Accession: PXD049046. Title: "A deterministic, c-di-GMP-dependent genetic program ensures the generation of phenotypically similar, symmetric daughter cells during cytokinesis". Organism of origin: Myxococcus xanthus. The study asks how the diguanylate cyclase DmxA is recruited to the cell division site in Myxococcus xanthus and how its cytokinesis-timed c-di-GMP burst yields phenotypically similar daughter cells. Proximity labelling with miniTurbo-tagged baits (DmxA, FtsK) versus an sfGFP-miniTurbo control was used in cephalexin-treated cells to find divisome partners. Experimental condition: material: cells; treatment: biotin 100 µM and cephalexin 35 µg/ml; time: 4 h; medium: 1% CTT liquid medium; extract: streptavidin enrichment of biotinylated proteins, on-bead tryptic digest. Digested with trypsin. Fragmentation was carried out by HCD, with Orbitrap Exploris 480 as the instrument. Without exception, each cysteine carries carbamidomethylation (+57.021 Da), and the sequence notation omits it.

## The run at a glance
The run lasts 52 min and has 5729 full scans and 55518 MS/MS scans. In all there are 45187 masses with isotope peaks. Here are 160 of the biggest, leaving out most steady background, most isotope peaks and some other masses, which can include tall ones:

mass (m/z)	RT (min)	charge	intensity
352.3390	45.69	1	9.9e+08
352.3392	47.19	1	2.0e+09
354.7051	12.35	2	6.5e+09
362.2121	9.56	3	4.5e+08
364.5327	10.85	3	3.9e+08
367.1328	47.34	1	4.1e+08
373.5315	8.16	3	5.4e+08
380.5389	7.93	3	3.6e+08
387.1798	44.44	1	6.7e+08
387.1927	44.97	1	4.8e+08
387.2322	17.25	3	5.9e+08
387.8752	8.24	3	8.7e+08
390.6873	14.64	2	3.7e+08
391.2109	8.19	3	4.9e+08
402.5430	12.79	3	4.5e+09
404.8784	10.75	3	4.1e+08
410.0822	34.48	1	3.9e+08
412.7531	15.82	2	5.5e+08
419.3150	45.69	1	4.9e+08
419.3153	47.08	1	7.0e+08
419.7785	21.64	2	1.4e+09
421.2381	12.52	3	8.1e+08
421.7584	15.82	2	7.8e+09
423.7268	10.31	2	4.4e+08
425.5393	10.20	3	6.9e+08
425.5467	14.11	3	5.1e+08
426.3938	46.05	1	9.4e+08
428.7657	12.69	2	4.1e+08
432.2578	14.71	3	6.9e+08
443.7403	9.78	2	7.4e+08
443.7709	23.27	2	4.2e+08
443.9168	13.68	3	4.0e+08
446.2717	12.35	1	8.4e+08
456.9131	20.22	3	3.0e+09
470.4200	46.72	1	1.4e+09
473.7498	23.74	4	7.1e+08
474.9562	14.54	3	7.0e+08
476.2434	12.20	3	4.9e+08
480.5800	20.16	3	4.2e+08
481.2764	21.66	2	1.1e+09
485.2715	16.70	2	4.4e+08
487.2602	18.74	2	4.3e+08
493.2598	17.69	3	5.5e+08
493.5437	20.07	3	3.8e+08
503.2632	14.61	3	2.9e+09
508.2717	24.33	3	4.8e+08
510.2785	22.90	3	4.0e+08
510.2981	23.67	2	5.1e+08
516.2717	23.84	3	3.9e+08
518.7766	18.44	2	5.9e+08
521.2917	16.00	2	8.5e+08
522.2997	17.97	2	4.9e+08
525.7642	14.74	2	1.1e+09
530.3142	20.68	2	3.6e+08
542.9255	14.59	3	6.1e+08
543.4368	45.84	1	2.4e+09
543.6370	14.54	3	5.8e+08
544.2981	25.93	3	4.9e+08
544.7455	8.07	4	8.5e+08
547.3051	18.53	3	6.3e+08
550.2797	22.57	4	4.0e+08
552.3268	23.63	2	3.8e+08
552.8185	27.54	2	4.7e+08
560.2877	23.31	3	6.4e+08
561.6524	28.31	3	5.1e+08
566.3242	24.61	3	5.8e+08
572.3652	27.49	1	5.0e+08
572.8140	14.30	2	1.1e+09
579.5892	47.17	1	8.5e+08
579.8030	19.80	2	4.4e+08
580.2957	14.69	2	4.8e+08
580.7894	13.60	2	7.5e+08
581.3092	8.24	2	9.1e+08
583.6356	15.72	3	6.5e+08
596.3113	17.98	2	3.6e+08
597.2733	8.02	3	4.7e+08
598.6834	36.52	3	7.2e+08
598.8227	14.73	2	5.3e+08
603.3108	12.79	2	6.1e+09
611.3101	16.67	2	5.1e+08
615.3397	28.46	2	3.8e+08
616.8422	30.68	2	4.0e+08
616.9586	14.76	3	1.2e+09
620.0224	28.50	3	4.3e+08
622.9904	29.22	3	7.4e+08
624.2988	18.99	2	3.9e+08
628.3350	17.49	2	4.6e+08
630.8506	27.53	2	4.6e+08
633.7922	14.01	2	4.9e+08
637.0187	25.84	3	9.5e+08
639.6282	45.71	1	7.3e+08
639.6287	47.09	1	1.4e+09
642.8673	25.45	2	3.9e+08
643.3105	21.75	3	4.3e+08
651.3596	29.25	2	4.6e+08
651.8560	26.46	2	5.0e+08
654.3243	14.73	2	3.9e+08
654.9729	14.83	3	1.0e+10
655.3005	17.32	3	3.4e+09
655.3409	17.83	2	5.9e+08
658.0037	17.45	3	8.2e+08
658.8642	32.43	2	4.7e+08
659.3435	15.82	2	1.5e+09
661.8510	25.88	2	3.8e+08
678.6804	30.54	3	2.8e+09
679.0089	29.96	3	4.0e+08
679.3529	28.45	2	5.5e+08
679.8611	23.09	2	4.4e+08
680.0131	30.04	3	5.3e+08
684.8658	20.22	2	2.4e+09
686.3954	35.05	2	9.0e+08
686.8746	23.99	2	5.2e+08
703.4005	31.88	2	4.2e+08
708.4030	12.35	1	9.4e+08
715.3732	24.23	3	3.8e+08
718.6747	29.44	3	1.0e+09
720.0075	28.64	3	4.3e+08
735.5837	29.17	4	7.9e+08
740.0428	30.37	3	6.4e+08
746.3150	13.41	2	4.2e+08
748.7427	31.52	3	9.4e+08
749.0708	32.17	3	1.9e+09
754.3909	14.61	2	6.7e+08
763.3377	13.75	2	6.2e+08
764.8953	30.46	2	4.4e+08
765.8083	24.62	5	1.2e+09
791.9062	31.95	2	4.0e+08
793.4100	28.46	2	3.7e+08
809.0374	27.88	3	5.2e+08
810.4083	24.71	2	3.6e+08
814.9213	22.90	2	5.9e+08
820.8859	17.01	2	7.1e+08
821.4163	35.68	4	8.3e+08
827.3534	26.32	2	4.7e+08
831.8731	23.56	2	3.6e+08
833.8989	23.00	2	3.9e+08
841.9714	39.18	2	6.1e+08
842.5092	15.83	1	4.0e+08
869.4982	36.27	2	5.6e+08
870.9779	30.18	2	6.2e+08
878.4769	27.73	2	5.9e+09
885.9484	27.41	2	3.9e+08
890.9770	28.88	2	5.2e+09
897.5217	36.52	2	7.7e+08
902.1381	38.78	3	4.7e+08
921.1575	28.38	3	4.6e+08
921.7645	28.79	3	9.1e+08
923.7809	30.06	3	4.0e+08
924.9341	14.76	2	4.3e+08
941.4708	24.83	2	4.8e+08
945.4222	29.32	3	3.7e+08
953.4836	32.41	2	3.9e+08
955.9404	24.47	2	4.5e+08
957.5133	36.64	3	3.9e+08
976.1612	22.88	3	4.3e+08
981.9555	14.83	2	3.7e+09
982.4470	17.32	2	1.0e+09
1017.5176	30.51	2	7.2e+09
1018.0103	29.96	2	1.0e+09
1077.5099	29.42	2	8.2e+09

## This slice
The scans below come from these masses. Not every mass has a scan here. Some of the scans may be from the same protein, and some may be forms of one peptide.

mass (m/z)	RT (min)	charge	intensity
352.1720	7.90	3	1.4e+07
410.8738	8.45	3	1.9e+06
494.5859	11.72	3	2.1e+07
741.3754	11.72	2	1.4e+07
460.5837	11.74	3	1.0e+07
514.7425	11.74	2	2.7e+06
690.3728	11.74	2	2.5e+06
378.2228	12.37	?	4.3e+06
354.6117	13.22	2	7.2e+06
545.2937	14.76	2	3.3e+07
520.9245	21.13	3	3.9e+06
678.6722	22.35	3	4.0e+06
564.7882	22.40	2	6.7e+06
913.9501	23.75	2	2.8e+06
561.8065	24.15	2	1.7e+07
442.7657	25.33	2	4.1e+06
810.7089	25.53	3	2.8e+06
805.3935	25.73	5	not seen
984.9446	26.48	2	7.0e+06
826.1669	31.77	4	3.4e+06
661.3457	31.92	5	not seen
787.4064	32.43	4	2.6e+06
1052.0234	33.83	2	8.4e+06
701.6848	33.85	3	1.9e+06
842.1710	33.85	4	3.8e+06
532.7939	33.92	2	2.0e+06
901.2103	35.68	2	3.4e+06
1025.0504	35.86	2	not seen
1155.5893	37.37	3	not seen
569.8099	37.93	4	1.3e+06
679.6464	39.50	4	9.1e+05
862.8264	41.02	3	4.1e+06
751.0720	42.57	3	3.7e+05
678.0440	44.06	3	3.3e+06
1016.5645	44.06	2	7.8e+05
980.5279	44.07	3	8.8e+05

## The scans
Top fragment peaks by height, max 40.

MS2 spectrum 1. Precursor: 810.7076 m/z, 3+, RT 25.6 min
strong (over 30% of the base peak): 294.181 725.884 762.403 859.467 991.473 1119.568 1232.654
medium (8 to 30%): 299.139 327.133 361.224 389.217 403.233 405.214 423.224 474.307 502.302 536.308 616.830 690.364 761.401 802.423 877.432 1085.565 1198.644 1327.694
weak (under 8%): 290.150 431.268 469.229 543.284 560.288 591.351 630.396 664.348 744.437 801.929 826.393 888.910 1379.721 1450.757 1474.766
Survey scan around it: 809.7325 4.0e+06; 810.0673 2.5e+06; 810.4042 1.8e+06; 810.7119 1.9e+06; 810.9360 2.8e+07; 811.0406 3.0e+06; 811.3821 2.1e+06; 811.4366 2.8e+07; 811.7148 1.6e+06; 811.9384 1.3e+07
Putative peptide: YYLDVTGCGNSWNATHPYALK [0.60] / another sequence or form [0.40]
Fragment assignments:
- 591.35: y(5)
- 888.91: y(16)++
- 327.13: b(2) +YY
- 299.14: a(2)
Likely interfering peptide: VAAFLKNDPELEFK (2+, m/z 810.94): y(2) 294.18, b(4) 389.22, y(3) 423.22, b(5) 502.30, y(4) 536.31, b(6) 630.40, b(7) 744.44, y(6) 762.40, b(8) 859.47, y(7) 877.43, y(8) 991.47, b(10) 1085.57, y(9) 1119.57, b(11) 1198.64, y(10) 1232.65, b(12) 1327.69, y(11) 1379.72, y(12) 1450.76, b(13) 1474.77

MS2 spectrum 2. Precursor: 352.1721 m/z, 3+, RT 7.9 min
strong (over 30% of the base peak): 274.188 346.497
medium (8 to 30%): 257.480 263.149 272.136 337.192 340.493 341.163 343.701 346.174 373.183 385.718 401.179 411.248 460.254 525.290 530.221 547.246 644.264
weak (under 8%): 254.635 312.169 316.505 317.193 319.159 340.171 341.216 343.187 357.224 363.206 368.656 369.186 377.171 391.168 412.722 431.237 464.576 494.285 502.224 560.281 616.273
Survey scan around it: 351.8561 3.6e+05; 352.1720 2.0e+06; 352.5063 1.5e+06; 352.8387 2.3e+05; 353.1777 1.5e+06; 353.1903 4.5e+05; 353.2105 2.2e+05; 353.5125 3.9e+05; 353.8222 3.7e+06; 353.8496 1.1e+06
Putative peptide: no reliable match

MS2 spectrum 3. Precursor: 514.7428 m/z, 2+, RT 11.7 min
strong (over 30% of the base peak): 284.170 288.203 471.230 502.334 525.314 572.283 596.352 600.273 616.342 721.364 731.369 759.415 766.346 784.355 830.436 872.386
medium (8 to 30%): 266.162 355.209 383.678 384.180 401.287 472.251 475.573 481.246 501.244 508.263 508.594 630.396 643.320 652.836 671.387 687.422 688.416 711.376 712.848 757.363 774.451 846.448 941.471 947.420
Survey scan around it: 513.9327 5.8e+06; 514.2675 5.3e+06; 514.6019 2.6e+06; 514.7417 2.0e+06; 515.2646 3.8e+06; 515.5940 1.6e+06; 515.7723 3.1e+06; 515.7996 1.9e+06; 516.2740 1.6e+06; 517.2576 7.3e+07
Putative peptide: GVDNAAYYR [0.90]
Fragment assignments:
- 501.24: y(3) +YYR
- 572.28: y(4) +A
- 643.32: y(5) +A
- 757.36: y(6) +N
- 872.39: y(7) +D
Likely interfering peptide: ARNEEPSYAGLAHK (3+, m/z 514.93): y(2) 284.17, y(3) 355.21, b(4) 471.23, y(5) 525.31, y(6) 596.35, b(5) 600.27, y(7) 759.42, b(7) 784.36, y(8) 846.45, b(8) 947.42

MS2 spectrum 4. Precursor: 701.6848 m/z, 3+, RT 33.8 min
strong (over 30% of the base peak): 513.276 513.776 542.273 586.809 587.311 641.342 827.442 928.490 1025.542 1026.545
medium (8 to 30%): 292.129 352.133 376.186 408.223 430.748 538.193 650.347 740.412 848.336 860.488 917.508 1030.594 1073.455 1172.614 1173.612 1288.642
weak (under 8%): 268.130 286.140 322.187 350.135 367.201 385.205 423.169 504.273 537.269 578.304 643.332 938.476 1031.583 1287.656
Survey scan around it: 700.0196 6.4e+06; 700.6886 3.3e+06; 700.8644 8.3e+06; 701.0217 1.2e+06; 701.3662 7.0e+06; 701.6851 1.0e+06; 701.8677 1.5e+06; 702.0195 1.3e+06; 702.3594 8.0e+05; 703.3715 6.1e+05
Putative peptide: WNTTTEDPQLGPLLEGFGK [0.90]
Fragment assignments:
- 408.22: y(4)
- 537.27: y(5) +E
- 650.35: y(6) +L
- 860.49: y(8) +PL
- 430.75: y(8)++
- 917.51: y(9) +G
- 1030.59: y(10) +L
- 848.34: b(7)
- 1073.46: b(9) +PQ

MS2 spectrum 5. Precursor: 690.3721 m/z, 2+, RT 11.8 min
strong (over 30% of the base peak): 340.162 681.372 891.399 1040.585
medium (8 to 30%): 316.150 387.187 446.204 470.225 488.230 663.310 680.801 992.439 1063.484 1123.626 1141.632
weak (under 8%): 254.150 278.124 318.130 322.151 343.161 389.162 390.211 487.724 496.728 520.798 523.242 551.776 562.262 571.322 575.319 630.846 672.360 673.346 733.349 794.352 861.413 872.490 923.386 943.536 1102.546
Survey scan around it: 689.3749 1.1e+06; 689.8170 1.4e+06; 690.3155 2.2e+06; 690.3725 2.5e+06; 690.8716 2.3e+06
Putative peptide: THTPAGGTVQVVGR [0.90]
Fragment assignments:
- 872.49: y(9)
- 943.54: y(10) +A
- 1040.59: y(11) +P
- 520.80: y(11)++
- 1141.63: y(12) +T
- 571.32: y(12)++
- 340.16: b(3) +THT
- 1123.63: y(12)-H2O
- 630.85: y(13)-H2O++
- 322.15: b(3)-H2O
- 681.37: p-H2O++
Likely interfering peptide: TDVATPMTGDSQR (2+, m/z 689.82): b(3) 316.15, b(4) 387.19, y(3) 390.21, y(5) 562.26, y(6) 663.31, y(7) 794.35, y(8) 891.40, y(10) 1063.48

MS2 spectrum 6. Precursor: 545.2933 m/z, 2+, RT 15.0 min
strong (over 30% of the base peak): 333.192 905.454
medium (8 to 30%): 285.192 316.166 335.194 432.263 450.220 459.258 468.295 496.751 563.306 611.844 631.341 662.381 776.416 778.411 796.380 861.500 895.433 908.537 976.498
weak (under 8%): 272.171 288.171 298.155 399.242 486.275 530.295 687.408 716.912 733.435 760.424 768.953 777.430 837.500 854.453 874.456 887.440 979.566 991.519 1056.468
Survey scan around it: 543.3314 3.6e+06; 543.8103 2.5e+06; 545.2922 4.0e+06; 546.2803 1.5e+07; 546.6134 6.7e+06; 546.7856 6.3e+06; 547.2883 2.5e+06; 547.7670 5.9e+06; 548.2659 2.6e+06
Putative peptide: LAENVLDSTK [0.99]
Fragment assignments:
- 335.19: y(3) +STK
- 450.22: y(4) +D
- 563.31: y(5) +L
- 662.38: y(6) +V
- 776.42: y(7) +N
- 905.45: y(8) +E
- 976.50: y(9) +A
- 887.44: y(8)-H2O
Likely interfering peptide: MQSSSHAAGGAALPVPR (3+, m/z 546.28): y(2) 272.17, y(4) 468.30, y(9) 837.50, y(10) 908.54, y(11) 979.57

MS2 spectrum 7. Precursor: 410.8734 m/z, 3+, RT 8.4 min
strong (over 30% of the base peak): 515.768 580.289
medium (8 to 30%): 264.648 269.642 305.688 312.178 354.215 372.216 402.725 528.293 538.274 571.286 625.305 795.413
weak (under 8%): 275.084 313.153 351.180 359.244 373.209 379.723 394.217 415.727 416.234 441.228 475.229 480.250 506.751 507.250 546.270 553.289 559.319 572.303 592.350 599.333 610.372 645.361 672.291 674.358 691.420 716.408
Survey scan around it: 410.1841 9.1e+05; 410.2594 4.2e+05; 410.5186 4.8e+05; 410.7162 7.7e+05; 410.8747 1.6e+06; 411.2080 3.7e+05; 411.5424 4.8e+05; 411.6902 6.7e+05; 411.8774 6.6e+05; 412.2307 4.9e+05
Putative peptide: AEAERDAEIAR [0.99]
Fragment assignments:
- 359.24: y(3) +IAR
- 559.32: y(5) +AE
- 674.36: y(6) +D
- 415.73: y(7)++ +R
- 480.25: y(8)++ +E
- 515.77: y(9)++ +A
- 580.29: y(10)++ +E
- 672.29: b(6)
- 507.25: y(9)-NH3++
- 571.29: y(10)-H2O++

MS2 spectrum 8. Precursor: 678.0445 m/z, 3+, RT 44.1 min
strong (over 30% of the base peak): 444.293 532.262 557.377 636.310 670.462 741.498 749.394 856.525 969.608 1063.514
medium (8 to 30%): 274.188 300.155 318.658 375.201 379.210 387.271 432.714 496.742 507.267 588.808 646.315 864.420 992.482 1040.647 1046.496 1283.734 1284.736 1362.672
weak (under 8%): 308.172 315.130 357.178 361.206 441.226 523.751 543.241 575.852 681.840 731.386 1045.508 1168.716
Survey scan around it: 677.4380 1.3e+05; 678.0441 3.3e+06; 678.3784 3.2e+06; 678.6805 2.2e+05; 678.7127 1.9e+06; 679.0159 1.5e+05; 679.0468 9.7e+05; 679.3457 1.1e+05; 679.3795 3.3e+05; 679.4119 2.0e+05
Putative peptide: HVAAQEIDQALDALIGLVR [0.99]
Fragment assignments:
- 274.19: y(2) +VR
- 387.27: y(3) +L
- 444.29: y(4) +G
- 557.38: y(5) +I
- 670.46: y(6) +L
- 741.50: y(7) +A
- 856.53: y(8) +D
- 969.61: y(9) +L
- 1040.65: y(10) +A
- 1283.73: y(12) +DQ
- 308.17: b(3) +HVA
- 379.21: b(4) +A
- 507.27: b(5) +Q
- 636.31: b(6) +E
- 318.66: b(6)++
- 749.39: b(7) +I
- 375.20: b(7)++
- 864.42: b(8) +D
- 432.71: b(8)++
- 992.48: b(9) +Q
- 496.74: b(9)++
- 1063.51: b(10) +A
- 532.26: b(10)++
- 588.81: b(11)++ +L
- 646.32: b(12)++ +D
- 1362.67: b(13) +A
- 681.84: b(13)++
- 575.85: y(11)-H2O++
- 731.39: b(7)-H2O
- 1045.51: b(10)-H2O
- 1046.50: b(10)-NH3
- 523.75: b(10)-NH3++
- 300.16: internal ALD
- 315.13: internal DQA
- 357.18: internal IDQ
- 1284.74: y(12) isotope

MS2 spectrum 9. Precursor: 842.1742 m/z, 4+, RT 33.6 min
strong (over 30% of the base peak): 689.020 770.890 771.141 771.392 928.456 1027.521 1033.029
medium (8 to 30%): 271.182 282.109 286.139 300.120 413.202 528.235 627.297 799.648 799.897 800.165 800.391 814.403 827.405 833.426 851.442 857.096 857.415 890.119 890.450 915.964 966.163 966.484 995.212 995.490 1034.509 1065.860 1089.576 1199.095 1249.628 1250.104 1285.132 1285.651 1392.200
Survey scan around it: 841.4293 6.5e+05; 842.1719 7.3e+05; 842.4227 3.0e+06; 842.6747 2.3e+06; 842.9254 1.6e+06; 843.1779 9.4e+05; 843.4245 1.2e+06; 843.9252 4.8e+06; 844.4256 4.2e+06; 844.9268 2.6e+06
Putative peptide: AVDPSLDVEDFIPHEYNLEVSSPGVDRPLR [0.90]
Fragment assignments:
- 271.18: y(4)++
- 851.44: y(15)++
- 915.96: y(16)++ +E
- 1033.03: y(18)++ +PH
- 689.02: y(18)+++
- 1089.58: y(19)++ +I
- 1285.13: y(22)++ +EDF
- 857.10: y(22)+++
- 890.12: y(23)+++ +V
- 1392.20: y(24)++ +D
- 928.46: y(24)+++
- 966.16: y(25)+++ +L
- 1027.52: y(27)+++ +PS
- 770.89: y(27)++++
- 1065.86: y(28)+++ +D
- 799.65: y(28)++++
- 286.14: b(3) +AVD
- 282.11: internal DPS-H2O
- 300.12: internal DPS
- 413.20: internal DPSL
- 771.14: y(27)++++ isotope
- 771.39: y(27)++++ 2nd isotope
- 799.90: y(28)++++ isotope
- 890.45: y(23)+++ isotope

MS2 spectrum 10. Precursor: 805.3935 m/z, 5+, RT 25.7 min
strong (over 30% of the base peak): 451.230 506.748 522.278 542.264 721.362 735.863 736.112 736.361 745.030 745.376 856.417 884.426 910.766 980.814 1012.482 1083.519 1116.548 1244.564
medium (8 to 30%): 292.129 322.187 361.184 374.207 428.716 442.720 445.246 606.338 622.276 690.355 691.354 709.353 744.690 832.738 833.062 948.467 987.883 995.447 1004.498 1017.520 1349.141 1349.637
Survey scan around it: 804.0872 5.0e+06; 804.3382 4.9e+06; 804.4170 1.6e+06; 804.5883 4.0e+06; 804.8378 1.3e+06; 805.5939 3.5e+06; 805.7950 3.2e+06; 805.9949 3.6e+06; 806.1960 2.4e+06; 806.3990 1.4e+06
Putative peptide: AIHGQVDYQAPIYAYTPGTKEDDLAFDTRDDAAAVPK [0.90]
Fragment assignments:
- 522.28: y(10)++
- 745.38: y(14)++
- 1116.55: y(21)++
- 744.69: y(21)+++
- 832.74: y(23)+++ +YT
- 856.42: y(24)+++ +A
- 910.77: y(25)+++ +Y
- 948.47: y(26)+++ +I
- 980.81: y(27)+++ +P
- 1004.50: y(28)+++ +A
- 322.19: b(3) +AIH
- 606.34: b(6) +GQV
- 721.36: b(7) +D
- 361.18: b(7)++
- 884.43: b(8) +Y
- 442.72: b(8)++
- 1012.48: b(9) +Q
- 506.75: b(9)++
- 1083.52: b(10) +A
- 542.26: b(10)++
- 995.45: b(9)-NH3
- 292.13: internal YQ
- 374.21: internal PIY
- 445.25: internal APIY
- 709.35: internal PIYAYT
- 745.03: y(21)+++ isotope

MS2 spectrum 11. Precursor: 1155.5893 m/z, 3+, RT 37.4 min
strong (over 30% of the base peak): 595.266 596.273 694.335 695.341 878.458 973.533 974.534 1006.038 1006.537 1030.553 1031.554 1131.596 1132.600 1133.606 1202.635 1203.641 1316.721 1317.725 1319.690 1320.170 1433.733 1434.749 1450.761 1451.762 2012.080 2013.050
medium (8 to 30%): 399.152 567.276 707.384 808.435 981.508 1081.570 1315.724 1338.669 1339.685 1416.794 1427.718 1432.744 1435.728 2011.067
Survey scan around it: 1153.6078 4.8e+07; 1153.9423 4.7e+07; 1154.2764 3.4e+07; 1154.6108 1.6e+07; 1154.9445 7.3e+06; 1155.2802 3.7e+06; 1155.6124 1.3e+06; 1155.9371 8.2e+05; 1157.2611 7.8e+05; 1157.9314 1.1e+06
Putative peptide: unassigned

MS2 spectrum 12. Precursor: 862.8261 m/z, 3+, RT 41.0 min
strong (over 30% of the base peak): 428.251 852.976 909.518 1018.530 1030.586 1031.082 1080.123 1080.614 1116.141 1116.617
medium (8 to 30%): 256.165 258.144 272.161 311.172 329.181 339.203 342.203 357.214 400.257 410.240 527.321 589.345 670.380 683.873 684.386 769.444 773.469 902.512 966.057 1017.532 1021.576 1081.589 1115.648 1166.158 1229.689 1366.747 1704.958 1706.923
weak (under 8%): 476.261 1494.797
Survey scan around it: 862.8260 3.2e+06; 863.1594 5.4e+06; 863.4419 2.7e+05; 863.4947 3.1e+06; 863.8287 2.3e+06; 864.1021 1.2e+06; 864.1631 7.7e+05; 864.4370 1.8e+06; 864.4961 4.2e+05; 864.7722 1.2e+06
Putative peptide: VGVTAVELLPIQHIVDEPFLIQR [0.99]
Fragment assignments:
- 773.47: y(6)
- 902.51: y(7) +E
- 1017.53: y(8) +D
- 1116.62: y(9) +V
- 1229.69: y(10) +I
- 1366.75: y(11) +H
- 683.87: y(11)++
- 1494.80: y(12) +Q
- 1704.96: y(14) +PI
- 852.98: y(14)++
- 909.52: y(15)++ +L
- 966.06: y(16)++ +L
- 1030.59: y(17)++ +E
- 1080.12: y(18)++ +V
- 1115.65: y(19)++ +A
- 1166.16: y(20)++ +T
- 256.17: b(3) +VGV
- 357.21: b(4) +T
- 428.25: b(5) +A
- 527.32: b(6) +V
- 769.44: b(8) +EL
- 1021.58: y(17)-H2O++
- 339.20: b(4)-H2O
- 410.24: b(5)-H2O
- 670.38: b(13)-H2O++
- 400.26: a(5)
- 258.14: internal GVT
- 272.16: internal VTA
- 329.18: internal GVTA
- 342.20: internal VEL
- 476.26: internal PIQH
- 589.35: internal PIQHI
- 1031.08: y(17)++ isotope
- 1116.14: y(19)++ isotope

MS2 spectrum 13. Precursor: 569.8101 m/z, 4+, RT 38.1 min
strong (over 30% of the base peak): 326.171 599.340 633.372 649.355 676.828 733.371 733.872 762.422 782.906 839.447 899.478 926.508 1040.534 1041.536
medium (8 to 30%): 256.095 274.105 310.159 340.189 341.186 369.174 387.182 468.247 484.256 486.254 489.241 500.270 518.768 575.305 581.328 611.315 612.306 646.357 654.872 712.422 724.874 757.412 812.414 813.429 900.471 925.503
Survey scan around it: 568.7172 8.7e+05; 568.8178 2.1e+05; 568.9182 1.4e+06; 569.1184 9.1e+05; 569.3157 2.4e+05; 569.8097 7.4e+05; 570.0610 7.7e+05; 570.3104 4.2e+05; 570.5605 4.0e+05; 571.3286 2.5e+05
Putative peptide: IVGDTILVLMNAHHEPITFR [0.99]
Fragment assignments:
- 633.37: y(5)
- 899.48: y(7) +HE
- 518.77: y(8)++ +H
- 611.32: y(10)++ +NA
- 676.83: y(11)++ +M
- 733.37: y(12)++ +L
- 782.91: y(13)++ +V
- 839.45: y(14)++ +L
- 486.25: b(5)
- 599.34: b(6) +I
- 712.42: b(7) +L
- 468.25: b(5)-H2O
- 581.33: b(6)-H2O
- 813.43: b(15)-H2O++
- 256.10: internal GDT-H2O
- 274.11: internal GDT
- 340.19: internal EPI
- 733.87: y(12)++ isotope

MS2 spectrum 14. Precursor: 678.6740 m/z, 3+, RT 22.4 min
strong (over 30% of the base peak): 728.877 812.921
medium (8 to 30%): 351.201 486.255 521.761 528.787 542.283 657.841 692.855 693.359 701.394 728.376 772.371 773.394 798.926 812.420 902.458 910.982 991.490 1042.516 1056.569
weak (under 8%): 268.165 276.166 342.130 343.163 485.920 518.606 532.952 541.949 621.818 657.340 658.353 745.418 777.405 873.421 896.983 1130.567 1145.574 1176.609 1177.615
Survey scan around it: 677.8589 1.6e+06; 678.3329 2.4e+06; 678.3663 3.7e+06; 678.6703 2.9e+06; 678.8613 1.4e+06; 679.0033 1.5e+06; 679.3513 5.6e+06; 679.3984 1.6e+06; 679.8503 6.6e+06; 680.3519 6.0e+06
Putative peptide: KVEVCLFDPEDPAKETR at M+1 [0.60] / another sequence or form [0.40]
Fragment assignments:
- 276.17: y(2) +TR
- 701.39: y(6)
- 351.20: y(6)++
- 1042.52: y(9) +PED
- 521.76: y(9)++
- 991.49: b(8)

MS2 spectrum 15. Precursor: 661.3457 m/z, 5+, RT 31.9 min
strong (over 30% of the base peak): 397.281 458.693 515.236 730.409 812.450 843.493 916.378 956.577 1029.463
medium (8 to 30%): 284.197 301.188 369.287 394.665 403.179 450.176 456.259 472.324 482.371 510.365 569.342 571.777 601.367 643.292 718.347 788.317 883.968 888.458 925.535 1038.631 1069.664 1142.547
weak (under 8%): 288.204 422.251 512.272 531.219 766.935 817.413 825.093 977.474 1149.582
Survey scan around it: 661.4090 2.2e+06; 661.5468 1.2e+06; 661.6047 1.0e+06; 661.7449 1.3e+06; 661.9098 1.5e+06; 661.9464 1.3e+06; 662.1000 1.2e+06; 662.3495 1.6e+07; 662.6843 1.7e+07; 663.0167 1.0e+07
Putative peptide: RAEVLPGKPYPLGATFDGQGVNFAVFSEHAK [0.60] / another sequence or form [0.40]
Fragment assignments:
- 718.35: y(6)
- 817.41: y(7) +V
- 888.46: y(8) +A
- 1149.58: y(10) +NF
- 456.26: b(4)
- 569.34: b(5) +L
- 766.94: b(15)-H2O++
Likely interfering peptide: LGLLLPETLAPGK (2+, m/z 661.41): b(3) 284.20, y(3) 301.19, b(4) 397.28, b(5) 510.37, y(8) 812.45, y(9) 925.54

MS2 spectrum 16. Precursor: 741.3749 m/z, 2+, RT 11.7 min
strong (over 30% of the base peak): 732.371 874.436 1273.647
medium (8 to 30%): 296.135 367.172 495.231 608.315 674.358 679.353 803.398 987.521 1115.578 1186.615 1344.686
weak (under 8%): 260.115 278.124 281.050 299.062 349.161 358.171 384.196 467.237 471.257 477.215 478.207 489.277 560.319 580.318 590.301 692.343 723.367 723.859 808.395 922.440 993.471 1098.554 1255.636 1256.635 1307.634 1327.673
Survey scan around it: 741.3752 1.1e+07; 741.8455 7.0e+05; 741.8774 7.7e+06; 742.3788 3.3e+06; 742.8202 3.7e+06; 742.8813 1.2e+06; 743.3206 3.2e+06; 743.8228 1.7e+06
Putative peptide: HASAQIAENAGSVAR [0.99]
Fragment assignments:
- 489.28: y(5)
- 560.32: y(6) +A
- 674.36: y(7) +N
- 803.40: y(8) +E
- 874.44: y(9) +A
- 987.52: y(10) +I
- 1115.58: y(11) +Q
- 1186.62: y(12) +A
- 1273.65: y(13) +S
- 1344.69: y(14) +A
- 296.14: b(3) +HAS
- 367.17: b(4) +A
- 495.23: b(5) +Q
- 608.32: b(6) +I
- 679.35: b(7) +A
- 808.40: b(8) +E
- 922.44: b(9) +N
- 993.47: b(10) +A
- 1307.63: b(14)
- 1098.55: y(11)-NH3
- 1255.64: y(13)-H2O
- 278.12: b(3)-H2O
- 349.16: b(4)-H2O
- 478.21: b(5)-NH3
- 590.30: b(6)-H2O
- 467.24: a(5)
- 580.32: a(6)
- 732.37: p-H2O++
- 358.17: internal ASAQ
- 1256.64: y(13)-H2O isotope

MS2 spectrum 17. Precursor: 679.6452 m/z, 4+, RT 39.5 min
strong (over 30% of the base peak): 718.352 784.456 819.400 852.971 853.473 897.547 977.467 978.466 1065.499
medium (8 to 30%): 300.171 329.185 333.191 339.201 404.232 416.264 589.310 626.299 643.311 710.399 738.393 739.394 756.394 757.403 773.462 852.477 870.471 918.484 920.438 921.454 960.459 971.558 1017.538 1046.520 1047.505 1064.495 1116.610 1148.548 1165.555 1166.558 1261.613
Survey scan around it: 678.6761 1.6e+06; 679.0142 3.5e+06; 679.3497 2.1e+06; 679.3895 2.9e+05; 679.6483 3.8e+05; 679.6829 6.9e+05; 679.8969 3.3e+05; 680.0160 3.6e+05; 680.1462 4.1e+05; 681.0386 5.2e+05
Putative peptide: KVGVTAVELLPIQHIVDEPFLIQR at M+1 [0.90]
Fragment assignments:
- 416.26: y(3) +IQR
- 773.46: y(6) +PFL
- 1017.54: y(8) +DE
- 1116.61: y(9) +V
- 852.97: y(14)++
- 784.46: b(8)
- 897.55: b(9) +L
- 971.56: b(18)++
- 739.39: y(12)-NH3++
- 329.19: internal GVTA
- 339.20: internal PIQ
- 853.47: y(14)++ isotope

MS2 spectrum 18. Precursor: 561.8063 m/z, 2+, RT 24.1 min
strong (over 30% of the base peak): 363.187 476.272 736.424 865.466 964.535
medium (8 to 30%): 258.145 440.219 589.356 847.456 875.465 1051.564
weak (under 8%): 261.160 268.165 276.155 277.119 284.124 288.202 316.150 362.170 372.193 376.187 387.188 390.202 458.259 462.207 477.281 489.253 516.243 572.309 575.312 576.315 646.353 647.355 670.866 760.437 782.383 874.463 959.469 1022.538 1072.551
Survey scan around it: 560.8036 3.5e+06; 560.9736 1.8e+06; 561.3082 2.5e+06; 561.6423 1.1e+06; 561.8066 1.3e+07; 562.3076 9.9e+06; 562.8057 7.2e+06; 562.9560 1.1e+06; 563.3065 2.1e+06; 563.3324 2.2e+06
Putative peptide: ASVEFILSEK [0.99]
Fragment assignments:
- 276.16: y(2) +EK
- 363.19: y(3) +S
- 476.27: y(4) +L
- 589.36: y(5) +I
- 736.42: y(6) +F
- 865.47: y(7) +E
- 964.54: y(8) +V
- 1051.56: y(9) +S
- 258.15: b(3) +ASV
- 387.19: b(4) +E
- 847.46: b(8)
- 458.26: y(4)-H2O
- 516.24: b(5)-H2O
- 261.16: internal FI
- 277.12: internal EF
- 316.15: internal SVE
- 372.19: internal EFI-H2O
- 376.19: internal VEF
- 390.20: internal EFI

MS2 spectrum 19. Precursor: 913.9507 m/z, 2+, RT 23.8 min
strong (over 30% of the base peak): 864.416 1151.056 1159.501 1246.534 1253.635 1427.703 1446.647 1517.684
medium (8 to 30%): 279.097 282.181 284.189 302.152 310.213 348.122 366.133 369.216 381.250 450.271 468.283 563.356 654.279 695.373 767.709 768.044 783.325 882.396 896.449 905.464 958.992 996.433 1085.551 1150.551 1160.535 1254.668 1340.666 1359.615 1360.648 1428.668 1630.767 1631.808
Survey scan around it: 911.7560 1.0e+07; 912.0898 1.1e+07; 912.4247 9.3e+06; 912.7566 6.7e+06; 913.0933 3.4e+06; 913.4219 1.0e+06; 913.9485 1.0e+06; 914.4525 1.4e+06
Putative peptide: VPIASISYNVESYNDR [0.99]
Fragment assignments:
- 654.28: y(5)
- 783.33: y(6) +E
- 882.40: y(7) +V
- 996.43: y(8) +N
- 1159.50: y(9) +Y
- 1246.53: y(10) +S
- 1359.62: y(11) +I
- 1446.65: y(12) +S
- 1517.68: y(13) +A
- 1630.77: y(14) +I
- 864.42: y(15)++ +P
- 310.21: b(3) +VPI
- 381.25: b(4) +A
- 468.28: b(5) +S
- 450.27: b(5)-H2O
- 563.36: b(6)-H2O
- 282.18: internal PIA
- 369.22: internal PIAS

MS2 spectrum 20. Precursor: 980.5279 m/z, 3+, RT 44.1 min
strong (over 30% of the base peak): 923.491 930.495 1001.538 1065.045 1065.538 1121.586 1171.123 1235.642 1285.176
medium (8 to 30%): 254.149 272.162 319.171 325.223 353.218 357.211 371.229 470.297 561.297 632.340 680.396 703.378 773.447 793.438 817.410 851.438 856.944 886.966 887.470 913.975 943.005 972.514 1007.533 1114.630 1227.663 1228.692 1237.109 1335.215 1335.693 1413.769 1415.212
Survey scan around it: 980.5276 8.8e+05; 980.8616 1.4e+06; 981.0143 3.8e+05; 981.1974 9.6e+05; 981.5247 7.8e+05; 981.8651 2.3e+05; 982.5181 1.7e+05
Putative peptide: IGTVVEVIDEIADRSDLLALNAALEGSR [0.99]
Fragment assignments:
- 319.17: y(3) +GSR
- 561.30: y(5) +LE
- 632.34: y(6) +A
- 703.38: y(7) +A
- 817.41: y(8) +N
- 930.50: y(9) +L
- 1001.54: y(10) +A
- 1114.63: y(11) +L
- 793.44: y(15)++
- 943.01: y(18)++ +IAD
- 1007.53: y(19)++ +E
- 1065.05: y(20)++ +D
- 1121.59: y(21)++ +I
- 1171.12: y(22)++ +V
- 1235.64: y(23)++ +E
- 1285.18: y(24)++ +V
- 1413.77: y(27)++ +GTV
- 272.16: b(3) +IGT
- 371.23: b(4) +V
- 470.30: b(5) +V
- 856.94: b(16)++
- 254.15: b(3)-H2O
- 353.22: b(4)-H2O
- 680.40: b(7)-H2O
- 357.21: internal GTVV
- 1065.54: y(20)++ isotope

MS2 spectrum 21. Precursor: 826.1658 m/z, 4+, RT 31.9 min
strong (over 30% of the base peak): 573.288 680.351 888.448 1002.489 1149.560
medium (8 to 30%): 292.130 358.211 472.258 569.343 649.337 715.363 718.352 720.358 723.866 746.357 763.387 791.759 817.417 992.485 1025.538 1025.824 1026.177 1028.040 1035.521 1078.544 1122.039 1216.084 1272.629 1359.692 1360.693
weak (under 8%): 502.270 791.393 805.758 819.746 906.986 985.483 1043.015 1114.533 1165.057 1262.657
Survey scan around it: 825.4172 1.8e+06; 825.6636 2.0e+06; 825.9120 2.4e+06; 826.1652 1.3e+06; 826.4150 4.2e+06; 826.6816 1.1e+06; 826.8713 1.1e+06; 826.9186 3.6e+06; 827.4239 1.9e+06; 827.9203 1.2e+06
Putative peptide: EVLPGK[Biotin]PYPLGATFDGQGVNFAVFSEHAK [0.40] / another sequence or form [0.60]
Fragment assignments:
- 718.35: y(6)
- 817.42: y(7) +V
- 888.45: y(8) +A
- 1035.52: y(9) +F
- 1149.56: y(10) +N
- 1359.69: b(11)-H2O
- 1360.69: b(11)-NH3
- 680.35: b(11)-H2O++

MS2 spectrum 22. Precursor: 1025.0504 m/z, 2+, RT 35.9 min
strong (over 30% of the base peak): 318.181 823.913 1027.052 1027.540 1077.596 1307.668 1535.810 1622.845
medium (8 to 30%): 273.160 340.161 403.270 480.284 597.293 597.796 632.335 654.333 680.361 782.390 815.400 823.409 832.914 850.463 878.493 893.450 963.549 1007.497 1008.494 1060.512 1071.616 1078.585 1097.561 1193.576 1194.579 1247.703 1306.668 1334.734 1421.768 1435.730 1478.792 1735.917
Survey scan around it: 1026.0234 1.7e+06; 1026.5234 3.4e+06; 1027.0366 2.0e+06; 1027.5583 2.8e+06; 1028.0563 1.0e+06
Putative peptide: no reliable match

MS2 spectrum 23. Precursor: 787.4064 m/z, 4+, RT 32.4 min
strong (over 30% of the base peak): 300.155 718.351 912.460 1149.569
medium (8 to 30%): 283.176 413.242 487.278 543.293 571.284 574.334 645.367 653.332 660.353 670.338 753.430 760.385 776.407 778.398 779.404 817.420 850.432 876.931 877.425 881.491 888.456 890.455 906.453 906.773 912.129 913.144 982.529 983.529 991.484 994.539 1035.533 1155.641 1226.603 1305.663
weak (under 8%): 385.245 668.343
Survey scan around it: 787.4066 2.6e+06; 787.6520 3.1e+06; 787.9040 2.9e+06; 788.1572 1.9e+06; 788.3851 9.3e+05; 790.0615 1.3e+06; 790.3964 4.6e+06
Putative peptide: AEVLPGKPYPLGATFDGQGVNFAVFSEHAK [0.90]
Fragment assignments:
- 571.28: y(5)
- 718.35: y(6) +F
- 817.42: y(7) +V
- 888.46: y(8) +A
- 1035.53: y(9) +F
- 1149.57: y(10) +N
- 1305.66: y(12) +GV
- 653.33: y(12)++
- 876.93: y(16)++
- 991.48: y(19)++ +GAT
- 1226.60: y(23)++
- 912.13: y(26)+++ +PGK
- 300.16: b(3) +AEV
- 413.24: b(4) +L
- 574.33: b(11)-H2O++
- 912.46: b(18)-H2O++
- 385.25: a(4)
- 283.18: internal PGK
- 543.29: internal PGKPY
- 877.43: y(16)++ isotope

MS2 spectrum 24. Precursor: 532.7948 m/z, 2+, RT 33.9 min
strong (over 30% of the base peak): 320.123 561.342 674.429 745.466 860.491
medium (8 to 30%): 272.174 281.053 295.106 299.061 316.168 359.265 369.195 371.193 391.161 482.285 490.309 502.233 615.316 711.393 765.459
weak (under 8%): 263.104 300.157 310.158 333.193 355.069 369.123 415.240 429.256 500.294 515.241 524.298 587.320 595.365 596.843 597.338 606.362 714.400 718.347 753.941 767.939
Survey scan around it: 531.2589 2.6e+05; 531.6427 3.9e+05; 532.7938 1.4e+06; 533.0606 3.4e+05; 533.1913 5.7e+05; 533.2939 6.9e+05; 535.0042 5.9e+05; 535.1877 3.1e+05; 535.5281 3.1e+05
Putative peptide: GFDALAMLVK [0.99]
Fragment assignments:
- 359.27: y(3) +LVK
- 490.31: y(4) +M
- 561.34: y(5) +A
- 674.43: y(6) +L
- 745.47: y(7) +A
- 860.49: y(8) +D
- 320.12: b(3) +GFD
- 391.16: b(4) +A
- 263.10: internal FD
- 300.16: internal DAL
- 316.17: internal LAM
- 371.19: internal DALA
- 415.24: internal AMLV
- 429.26: internal LAML

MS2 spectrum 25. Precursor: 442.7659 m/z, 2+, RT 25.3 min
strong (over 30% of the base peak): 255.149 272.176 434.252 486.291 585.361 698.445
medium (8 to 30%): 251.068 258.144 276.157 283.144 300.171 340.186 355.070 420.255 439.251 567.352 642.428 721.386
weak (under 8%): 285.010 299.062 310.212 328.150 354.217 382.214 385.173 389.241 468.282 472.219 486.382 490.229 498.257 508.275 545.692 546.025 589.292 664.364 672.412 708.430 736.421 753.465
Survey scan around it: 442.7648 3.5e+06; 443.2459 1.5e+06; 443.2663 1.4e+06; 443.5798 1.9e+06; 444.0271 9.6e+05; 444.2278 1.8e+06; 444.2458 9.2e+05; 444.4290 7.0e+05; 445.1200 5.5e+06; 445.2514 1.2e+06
Putative peptide: WIVPLEK [0.99]
Fragment assignments:
- 276.16: y(2) +EK
- 389.24: y(3) +L
- 486.29: y(4) +P
- 585.36: y(5) +V
- 698.45: y(6) +I
- 300.17: b(2) +WI
- 258.14: y(2)-H2O
- 468.28: y(4)-H2O
- 567.35: y(5)-H2O
- 272.18: a(2)
- 434.25: p-NH3++
- 310.21: internal IVP
- 340.19: internal PLE

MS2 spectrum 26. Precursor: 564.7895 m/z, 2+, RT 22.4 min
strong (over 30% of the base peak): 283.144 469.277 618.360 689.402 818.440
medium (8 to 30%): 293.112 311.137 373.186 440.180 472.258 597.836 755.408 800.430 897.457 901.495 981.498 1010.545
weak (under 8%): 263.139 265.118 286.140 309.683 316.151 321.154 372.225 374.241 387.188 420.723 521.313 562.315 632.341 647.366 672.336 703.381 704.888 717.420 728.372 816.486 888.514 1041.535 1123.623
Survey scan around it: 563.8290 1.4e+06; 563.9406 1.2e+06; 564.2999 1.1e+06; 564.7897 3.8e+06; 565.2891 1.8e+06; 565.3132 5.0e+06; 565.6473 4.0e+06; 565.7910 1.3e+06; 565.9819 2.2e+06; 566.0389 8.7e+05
Putative peptide: FYEAPFQVK [0.99]
Fragment assignments:
- 374.24: y(3) +QVK
- 521.31: y(4) +F
- 618.36: y(5) +P
- 309.68: y(5)++
- 689.40: y(6) +A
- 818.44: y(7) +E
- 981.50: y(8) +Y
- 311.14: b(2) +FY
- 440.18: b(3) +E
- 800.43: y(7)-H2O
- 283.14: a(2)
- 265.12: internal YE-CO
- 293.11: internal YE
- 373.19: internal PFQ
- 472.26: internal PFQV
Likely interfering peptide: LATDVALIGHAYPPQK (3+, m/z 565.31): y(3) 372.23, y(4) 469.28, y(5) 632.34, y(6) 703.38, y(8) 897.46, y(9) 1010.55, y(10) 1123.62

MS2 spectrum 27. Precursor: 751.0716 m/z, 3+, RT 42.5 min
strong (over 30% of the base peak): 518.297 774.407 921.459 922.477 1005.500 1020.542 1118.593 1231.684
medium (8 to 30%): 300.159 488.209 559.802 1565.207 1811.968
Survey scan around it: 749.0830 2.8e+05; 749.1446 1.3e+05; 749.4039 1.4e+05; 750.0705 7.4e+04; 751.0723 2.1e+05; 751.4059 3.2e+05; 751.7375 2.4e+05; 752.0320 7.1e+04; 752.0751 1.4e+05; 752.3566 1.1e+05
Putative peptide: KFEIPFDQLLVFSTNLDPK [0.90]
Fragment assignments:
- 774.41: y(7)
- 921.46: y(8) +F
- 1020.54: y(9) +V
- 518.30: b(4)
- 1005.50: b(8)
- 1118.59: b(9) +L
- 559.80: b(9)++
- 1231.68: b(10) +L

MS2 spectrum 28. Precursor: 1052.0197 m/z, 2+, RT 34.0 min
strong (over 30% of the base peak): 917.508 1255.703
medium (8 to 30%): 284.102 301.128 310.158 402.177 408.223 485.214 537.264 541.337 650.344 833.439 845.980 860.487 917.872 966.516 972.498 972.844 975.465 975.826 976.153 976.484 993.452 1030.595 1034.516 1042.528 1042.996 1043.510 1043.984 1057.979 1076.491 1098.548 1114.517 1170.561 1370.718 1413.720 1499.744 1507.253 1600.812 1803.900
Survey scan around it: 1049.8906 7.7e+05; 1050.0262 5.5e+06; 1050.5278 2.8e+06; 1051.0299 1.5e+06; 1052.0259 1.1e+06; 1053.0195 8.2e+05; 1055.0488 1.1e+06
Same neutral mass as scan 4, at another charge and at about the same time. Shared peaks include scan 4's y(4), y(5), y(6), y(8), y(9) and y(10).
Putative peptide: WNTTTEDPQLGPLLEGFGK [0.99]
Fragment assignments:
- 408.22: y(4)
- 537.26: y(5) +E
- 650.34: y(6) +L
- 860.49: y(8) +PL
- 917.51: y(9) +G
- 1030.60: y(10) +L
- 1255.70: y(12) +PQ
- 1370.72: y(13) +D
- 1600.81: y(15) +TE
- 301.13: b(2) +WN
- 402.18: b(3) +T
- 284.10: b(2)-NH3
- 485.21: b(4)-H2O
- 1043.51: p-NH3++

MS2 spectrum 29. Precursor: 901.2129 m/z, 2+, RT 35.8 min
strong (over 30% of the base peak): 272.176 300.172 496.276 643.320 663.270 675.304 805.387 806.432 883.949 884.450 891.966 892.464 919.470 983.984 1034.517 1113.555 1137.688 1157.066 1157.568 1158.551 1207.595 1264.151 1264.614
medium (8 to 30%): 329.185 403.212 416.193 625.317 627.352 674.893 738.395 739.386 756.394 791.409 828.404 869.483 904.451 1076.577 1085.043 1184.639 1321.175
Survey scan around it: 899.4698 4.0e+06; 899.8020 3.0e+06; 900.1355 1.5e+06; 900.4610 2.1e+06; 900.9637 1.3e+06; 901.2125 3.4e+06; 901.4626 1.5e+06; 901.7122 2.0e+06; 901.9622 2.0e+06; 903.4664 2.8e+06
Putative peptide: no confident match

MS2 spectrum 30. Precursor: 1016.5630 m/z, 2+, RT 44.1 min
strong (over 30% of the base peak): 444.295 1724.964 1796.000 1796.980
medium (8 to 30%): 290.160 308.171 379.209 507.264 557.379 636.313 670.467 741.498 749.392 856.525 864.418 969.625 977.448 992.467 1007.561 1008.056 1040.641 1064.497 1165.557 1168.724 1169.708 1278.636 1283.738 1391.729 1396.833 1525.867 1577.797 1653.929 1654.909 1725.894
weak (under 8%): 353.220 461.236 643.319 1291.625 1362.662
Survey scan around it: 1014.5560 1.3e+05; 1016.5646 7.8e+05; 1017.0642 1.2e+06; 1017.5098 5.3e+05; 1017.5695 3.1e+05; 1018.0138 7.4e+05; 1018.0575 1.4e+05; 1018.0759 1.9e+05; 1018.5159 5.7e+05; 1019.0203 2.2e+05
Same neutral mass as scan 8, at another charge and at about the same time. The peaks in common include scan 8's y(4), y(5), y(6), y(7), y(8), y(9), y(10) and y(12).
Putative peptide: HVAAQEIDQALDALIGLVR [0.99]
Fragment assignments:
- 444.30: y(4)
- 557.38: y(5) +I
- 670.47: y(6) +L
- 741.50: y(7) +A
- 856.53: y(8) +D
- 969.63: y(9) +L
- 1040.64: y(10) +A
- 1168.72: y(11) +Q
- 1283.74: y(12) +D
- 1396.83: y(13) +I
- 1525.87: y(14) +E
- 1653.93: y(15) +Q
- 1724.96: y(16) +A
- 1796.00: y(17) +A
- 308.17: b(3) +HVA
- 379.21: b(4) +A
- 507.26: b(5) +Q
- 636.31: b(6) +E
- 749.39: b(7) +I
- 864.42: b(8) +D
- 992.47: b(9) +Q
- 1291.63: b(12) +ALD
- 1362.66: b(13) +A
- 290.16: b(3)-H2O
- 1007.56: p-H2O++
- 1008.06: p-NH3++
Likely interfering peptide: INTQWLLTSGTTEANAWK (2+, m/z 1017.52): b(5) 643.32, y(11) 1165.56, y(12) 1278.64, y(13) 1391.73, y(14) 1577.80

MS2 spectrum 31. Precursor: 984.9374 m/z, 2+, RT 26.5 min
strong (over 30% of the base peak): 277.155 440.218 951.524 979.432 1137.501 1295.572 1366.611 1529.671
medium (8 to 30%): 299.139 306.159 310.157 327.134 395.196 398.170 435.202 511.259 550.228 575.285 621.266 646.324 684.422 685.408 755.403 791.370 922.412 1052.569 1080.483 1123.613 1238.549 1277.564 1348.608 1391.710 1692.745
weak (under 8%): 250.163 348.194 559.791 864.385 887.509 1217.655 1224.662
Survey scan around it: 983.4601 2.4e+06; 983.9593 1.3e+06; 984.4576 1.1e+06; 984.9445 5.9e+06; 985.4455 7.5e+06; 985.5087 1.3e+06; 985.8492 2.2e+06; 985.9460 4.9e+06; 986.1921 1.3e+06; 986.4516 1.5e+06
Putative peptide: YLYYAGTGTGMGIADEMR [0.90]
Fragment assignments:
- 306.16: y(2) +MR
- 435.20: y(3) +E
- 550.23: y(4) +D
- 621.27: y(5) +A
- 791.37: y(7) +GI
- 922.41: y(8) +M
- 979.43: y(9) +G
- 1080.48: y(10) +T
- 1137.50: y(11) +G
- 1238.55: y(12) +T
- 1295.57: y(13) +G
- 1366.61: y(14) +A
- 1529.67: y(15) +Y
- 1692.75: y(16) +Y
- 277.16: b(2) +YL
- 440.22: b(3) +Y
- 1277.56: y(13)-H2O
- 299.14: internal YY-CO
- 327.13: internal YY
- 398.17: internal YYA
- 511.26: internal LYYA

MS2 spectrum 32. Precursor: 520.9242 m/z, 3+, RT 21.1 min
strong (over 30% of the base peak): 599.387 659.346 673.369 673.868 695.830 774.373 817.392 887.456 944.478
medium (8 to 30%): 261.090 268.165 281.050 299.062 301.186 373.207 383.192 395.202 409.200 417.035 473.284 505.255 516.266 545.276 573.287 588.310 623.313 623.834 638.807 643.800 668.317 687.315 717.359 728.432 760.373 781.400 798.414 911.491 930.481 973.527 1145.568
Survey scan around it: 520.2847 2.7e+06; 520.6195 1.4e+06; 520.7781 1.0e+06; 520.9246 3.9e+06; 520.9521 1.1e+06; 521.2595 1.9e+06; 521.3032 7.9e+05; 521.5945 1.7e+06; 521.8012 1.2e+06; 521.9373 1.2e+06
Putative peptide: GINMNTLGHEVGYR [0.99]
Fragment assignments:
- 395.20: y(3) +GYR
- 623.31: y(5) +EV
- 760.37: y(6) +H
- 817.39: y(7) +G
- 409.20: y(7)++
- 930.48: y(8) +L
- 516.27: y(9)++ +T
- 1145.57: y(10) +N
- 573.29: y(10)++
- 638.81: y(11)++ +M
- 695.83: y(12)++ +N
- 687.32: y(12)-NH3++

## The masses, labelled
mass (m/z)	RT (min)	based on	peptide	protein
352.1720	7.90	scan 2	unlabelled	-
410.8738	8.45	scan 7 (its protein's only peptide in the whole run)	AEAERDAEIAR	Protein QmcA (A0A7Y4ILI5) (rests on one peptide)
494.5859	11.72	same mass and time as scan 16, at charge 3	HASAQIAENAGSVAR	frzCD
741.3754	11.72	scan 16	HASAQIAENAGSVAR	frzCD
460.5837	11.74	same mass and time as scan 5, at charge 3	THTPAGGTVQVVGR	glgX
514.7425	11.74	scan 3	GVDNAAYYR	glgX
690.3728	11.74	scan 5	THTPAGGTVQVVGR	glgX
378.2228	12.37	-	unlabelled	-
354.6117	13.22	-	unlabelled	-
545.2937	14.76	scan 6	LAENVLDSTK	frzCD
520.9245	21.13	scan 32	GINMNTLGHEVGYR	Tat (Twin-arginine translocation) pathway signal sequence domain protein (Q1DDK9)
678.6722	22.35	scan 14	KVEVCLFDPEDPAKETR at M+1 (uncertain)	glgX, if the peptide is right
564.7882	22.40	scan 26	FYEAPFQVK	AAA family ATPase (A0AAE6KS95)
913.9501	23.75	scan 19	VPIASISYNVESYNDR	Tat (Twin-arginine translocation) pathway signal sequence domain protein (Q1DDK9)
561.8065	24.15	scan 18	ASVEFILSEK	AAA family ATPase (A0AAE6KS95)
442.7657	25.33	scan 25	WIVPLEK	AAA family ATPase (A0AAE6KS95)
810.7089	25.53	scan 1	YYLDVTGCGNSWNATHPYALK (uncertain)	glgX, if the peptide is right
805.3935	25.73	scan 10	AIHGQVDYQAPIYAYTPGTKEDDLAFDTRDDAAAVPK	glgX
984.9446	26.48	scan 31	YLYYAGTGTGMGIADEMR	AAA family ATPase (A0AAE6KS95)
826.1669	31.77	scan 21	EVLPGK[Biotin]PYPLGATFDGQGVNFAVFSEHAK (only a guess)	glgX, if the peptide is right
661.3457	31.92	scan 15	RAEVLPGKPYPLGATFDGQGVNFAVFSEHAK (uncertain)	glgX, if the peptide is right
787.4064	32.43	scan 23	AEVLPGKPYPLGATFDGQGVNFAVFSEHAK	glgX
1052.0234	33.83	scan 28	WNTTTEDPQLGPLLEGFGK	frzCD
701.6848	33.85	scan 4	WNTTTEDPQLGPLLEGFGK	frzCD
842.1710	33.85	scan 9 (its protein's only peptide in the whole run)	AVDPSLDVEDFIPHEYNLEVSSPGVDRPLR	rimP (rests on one peptide)
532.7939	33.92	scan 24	GFDALAMLVK	Tat (Twin-arginine translocation) pathway signal sequence domain protein (Q1DDK9)
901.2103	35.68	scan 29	unlabelled	-
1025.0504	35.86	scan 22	unlabelled	-
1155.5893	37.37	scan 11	unlabelled	-
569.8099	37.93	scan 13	IVGDTILVLMNAHHEPITFR	glgX
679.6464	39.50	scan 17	KVGVTAVELLPIQHIVDEPFLIQR at M+1	glgX
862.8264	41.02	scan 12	VGVTAVELLPIQHIVDEPFLIQR	glgX
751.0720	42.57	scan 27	KFEIPFDQLLVFSTNLDPK	AAA family ATPase (A0AAE6KS95)
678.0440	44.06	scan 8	HVAAQEIDQALDALIGLVR	frzCD
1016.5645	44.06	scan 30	HVAAQEIDQALDALIGLVR	frzCD
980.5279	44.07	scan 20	IGTVVEVIDEIADRSDLLALNAALEGSR	frzCD

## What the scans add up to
- Scans 3, 5, 10, 12, 13, 17 and 23: 7 peptides of Glycogen debranching enzyme GlgX (glgX, Q1DC37). These scans cover residues 4-33, 104-140, 203-226, 296-304, 645-664 and 689-702 of its 713 residues. Scans 1, 14, 15 and 21 may belong here too.
- Scans 4, 6, 8, 16, 20, 28 and 30: 5 peptides of Frizzy aggregation protein FrzCD (frzCD, P43500). These scans cover residues 86-104, 111-129, 185-199, 246-273 and 291-300 of its 417 residues.
- Scans 18, 25, 26, 27 and 31: 5 peptides of AAA family ATPase (BHS09_14405, A0AAE6KS95). These scans cover residues 49-66, 97-106, 276-284, 309-315 and 327-345 of its 446 residues.
- Scans 19, 24 and 32: 3 peptides of Tat (Twin-arginine translocation) pathway signal sequence domain protein (MXAN_1003, Q1DDK9). These scans cover residues 140-153, 183-198 and 352-361 of its 476 residues.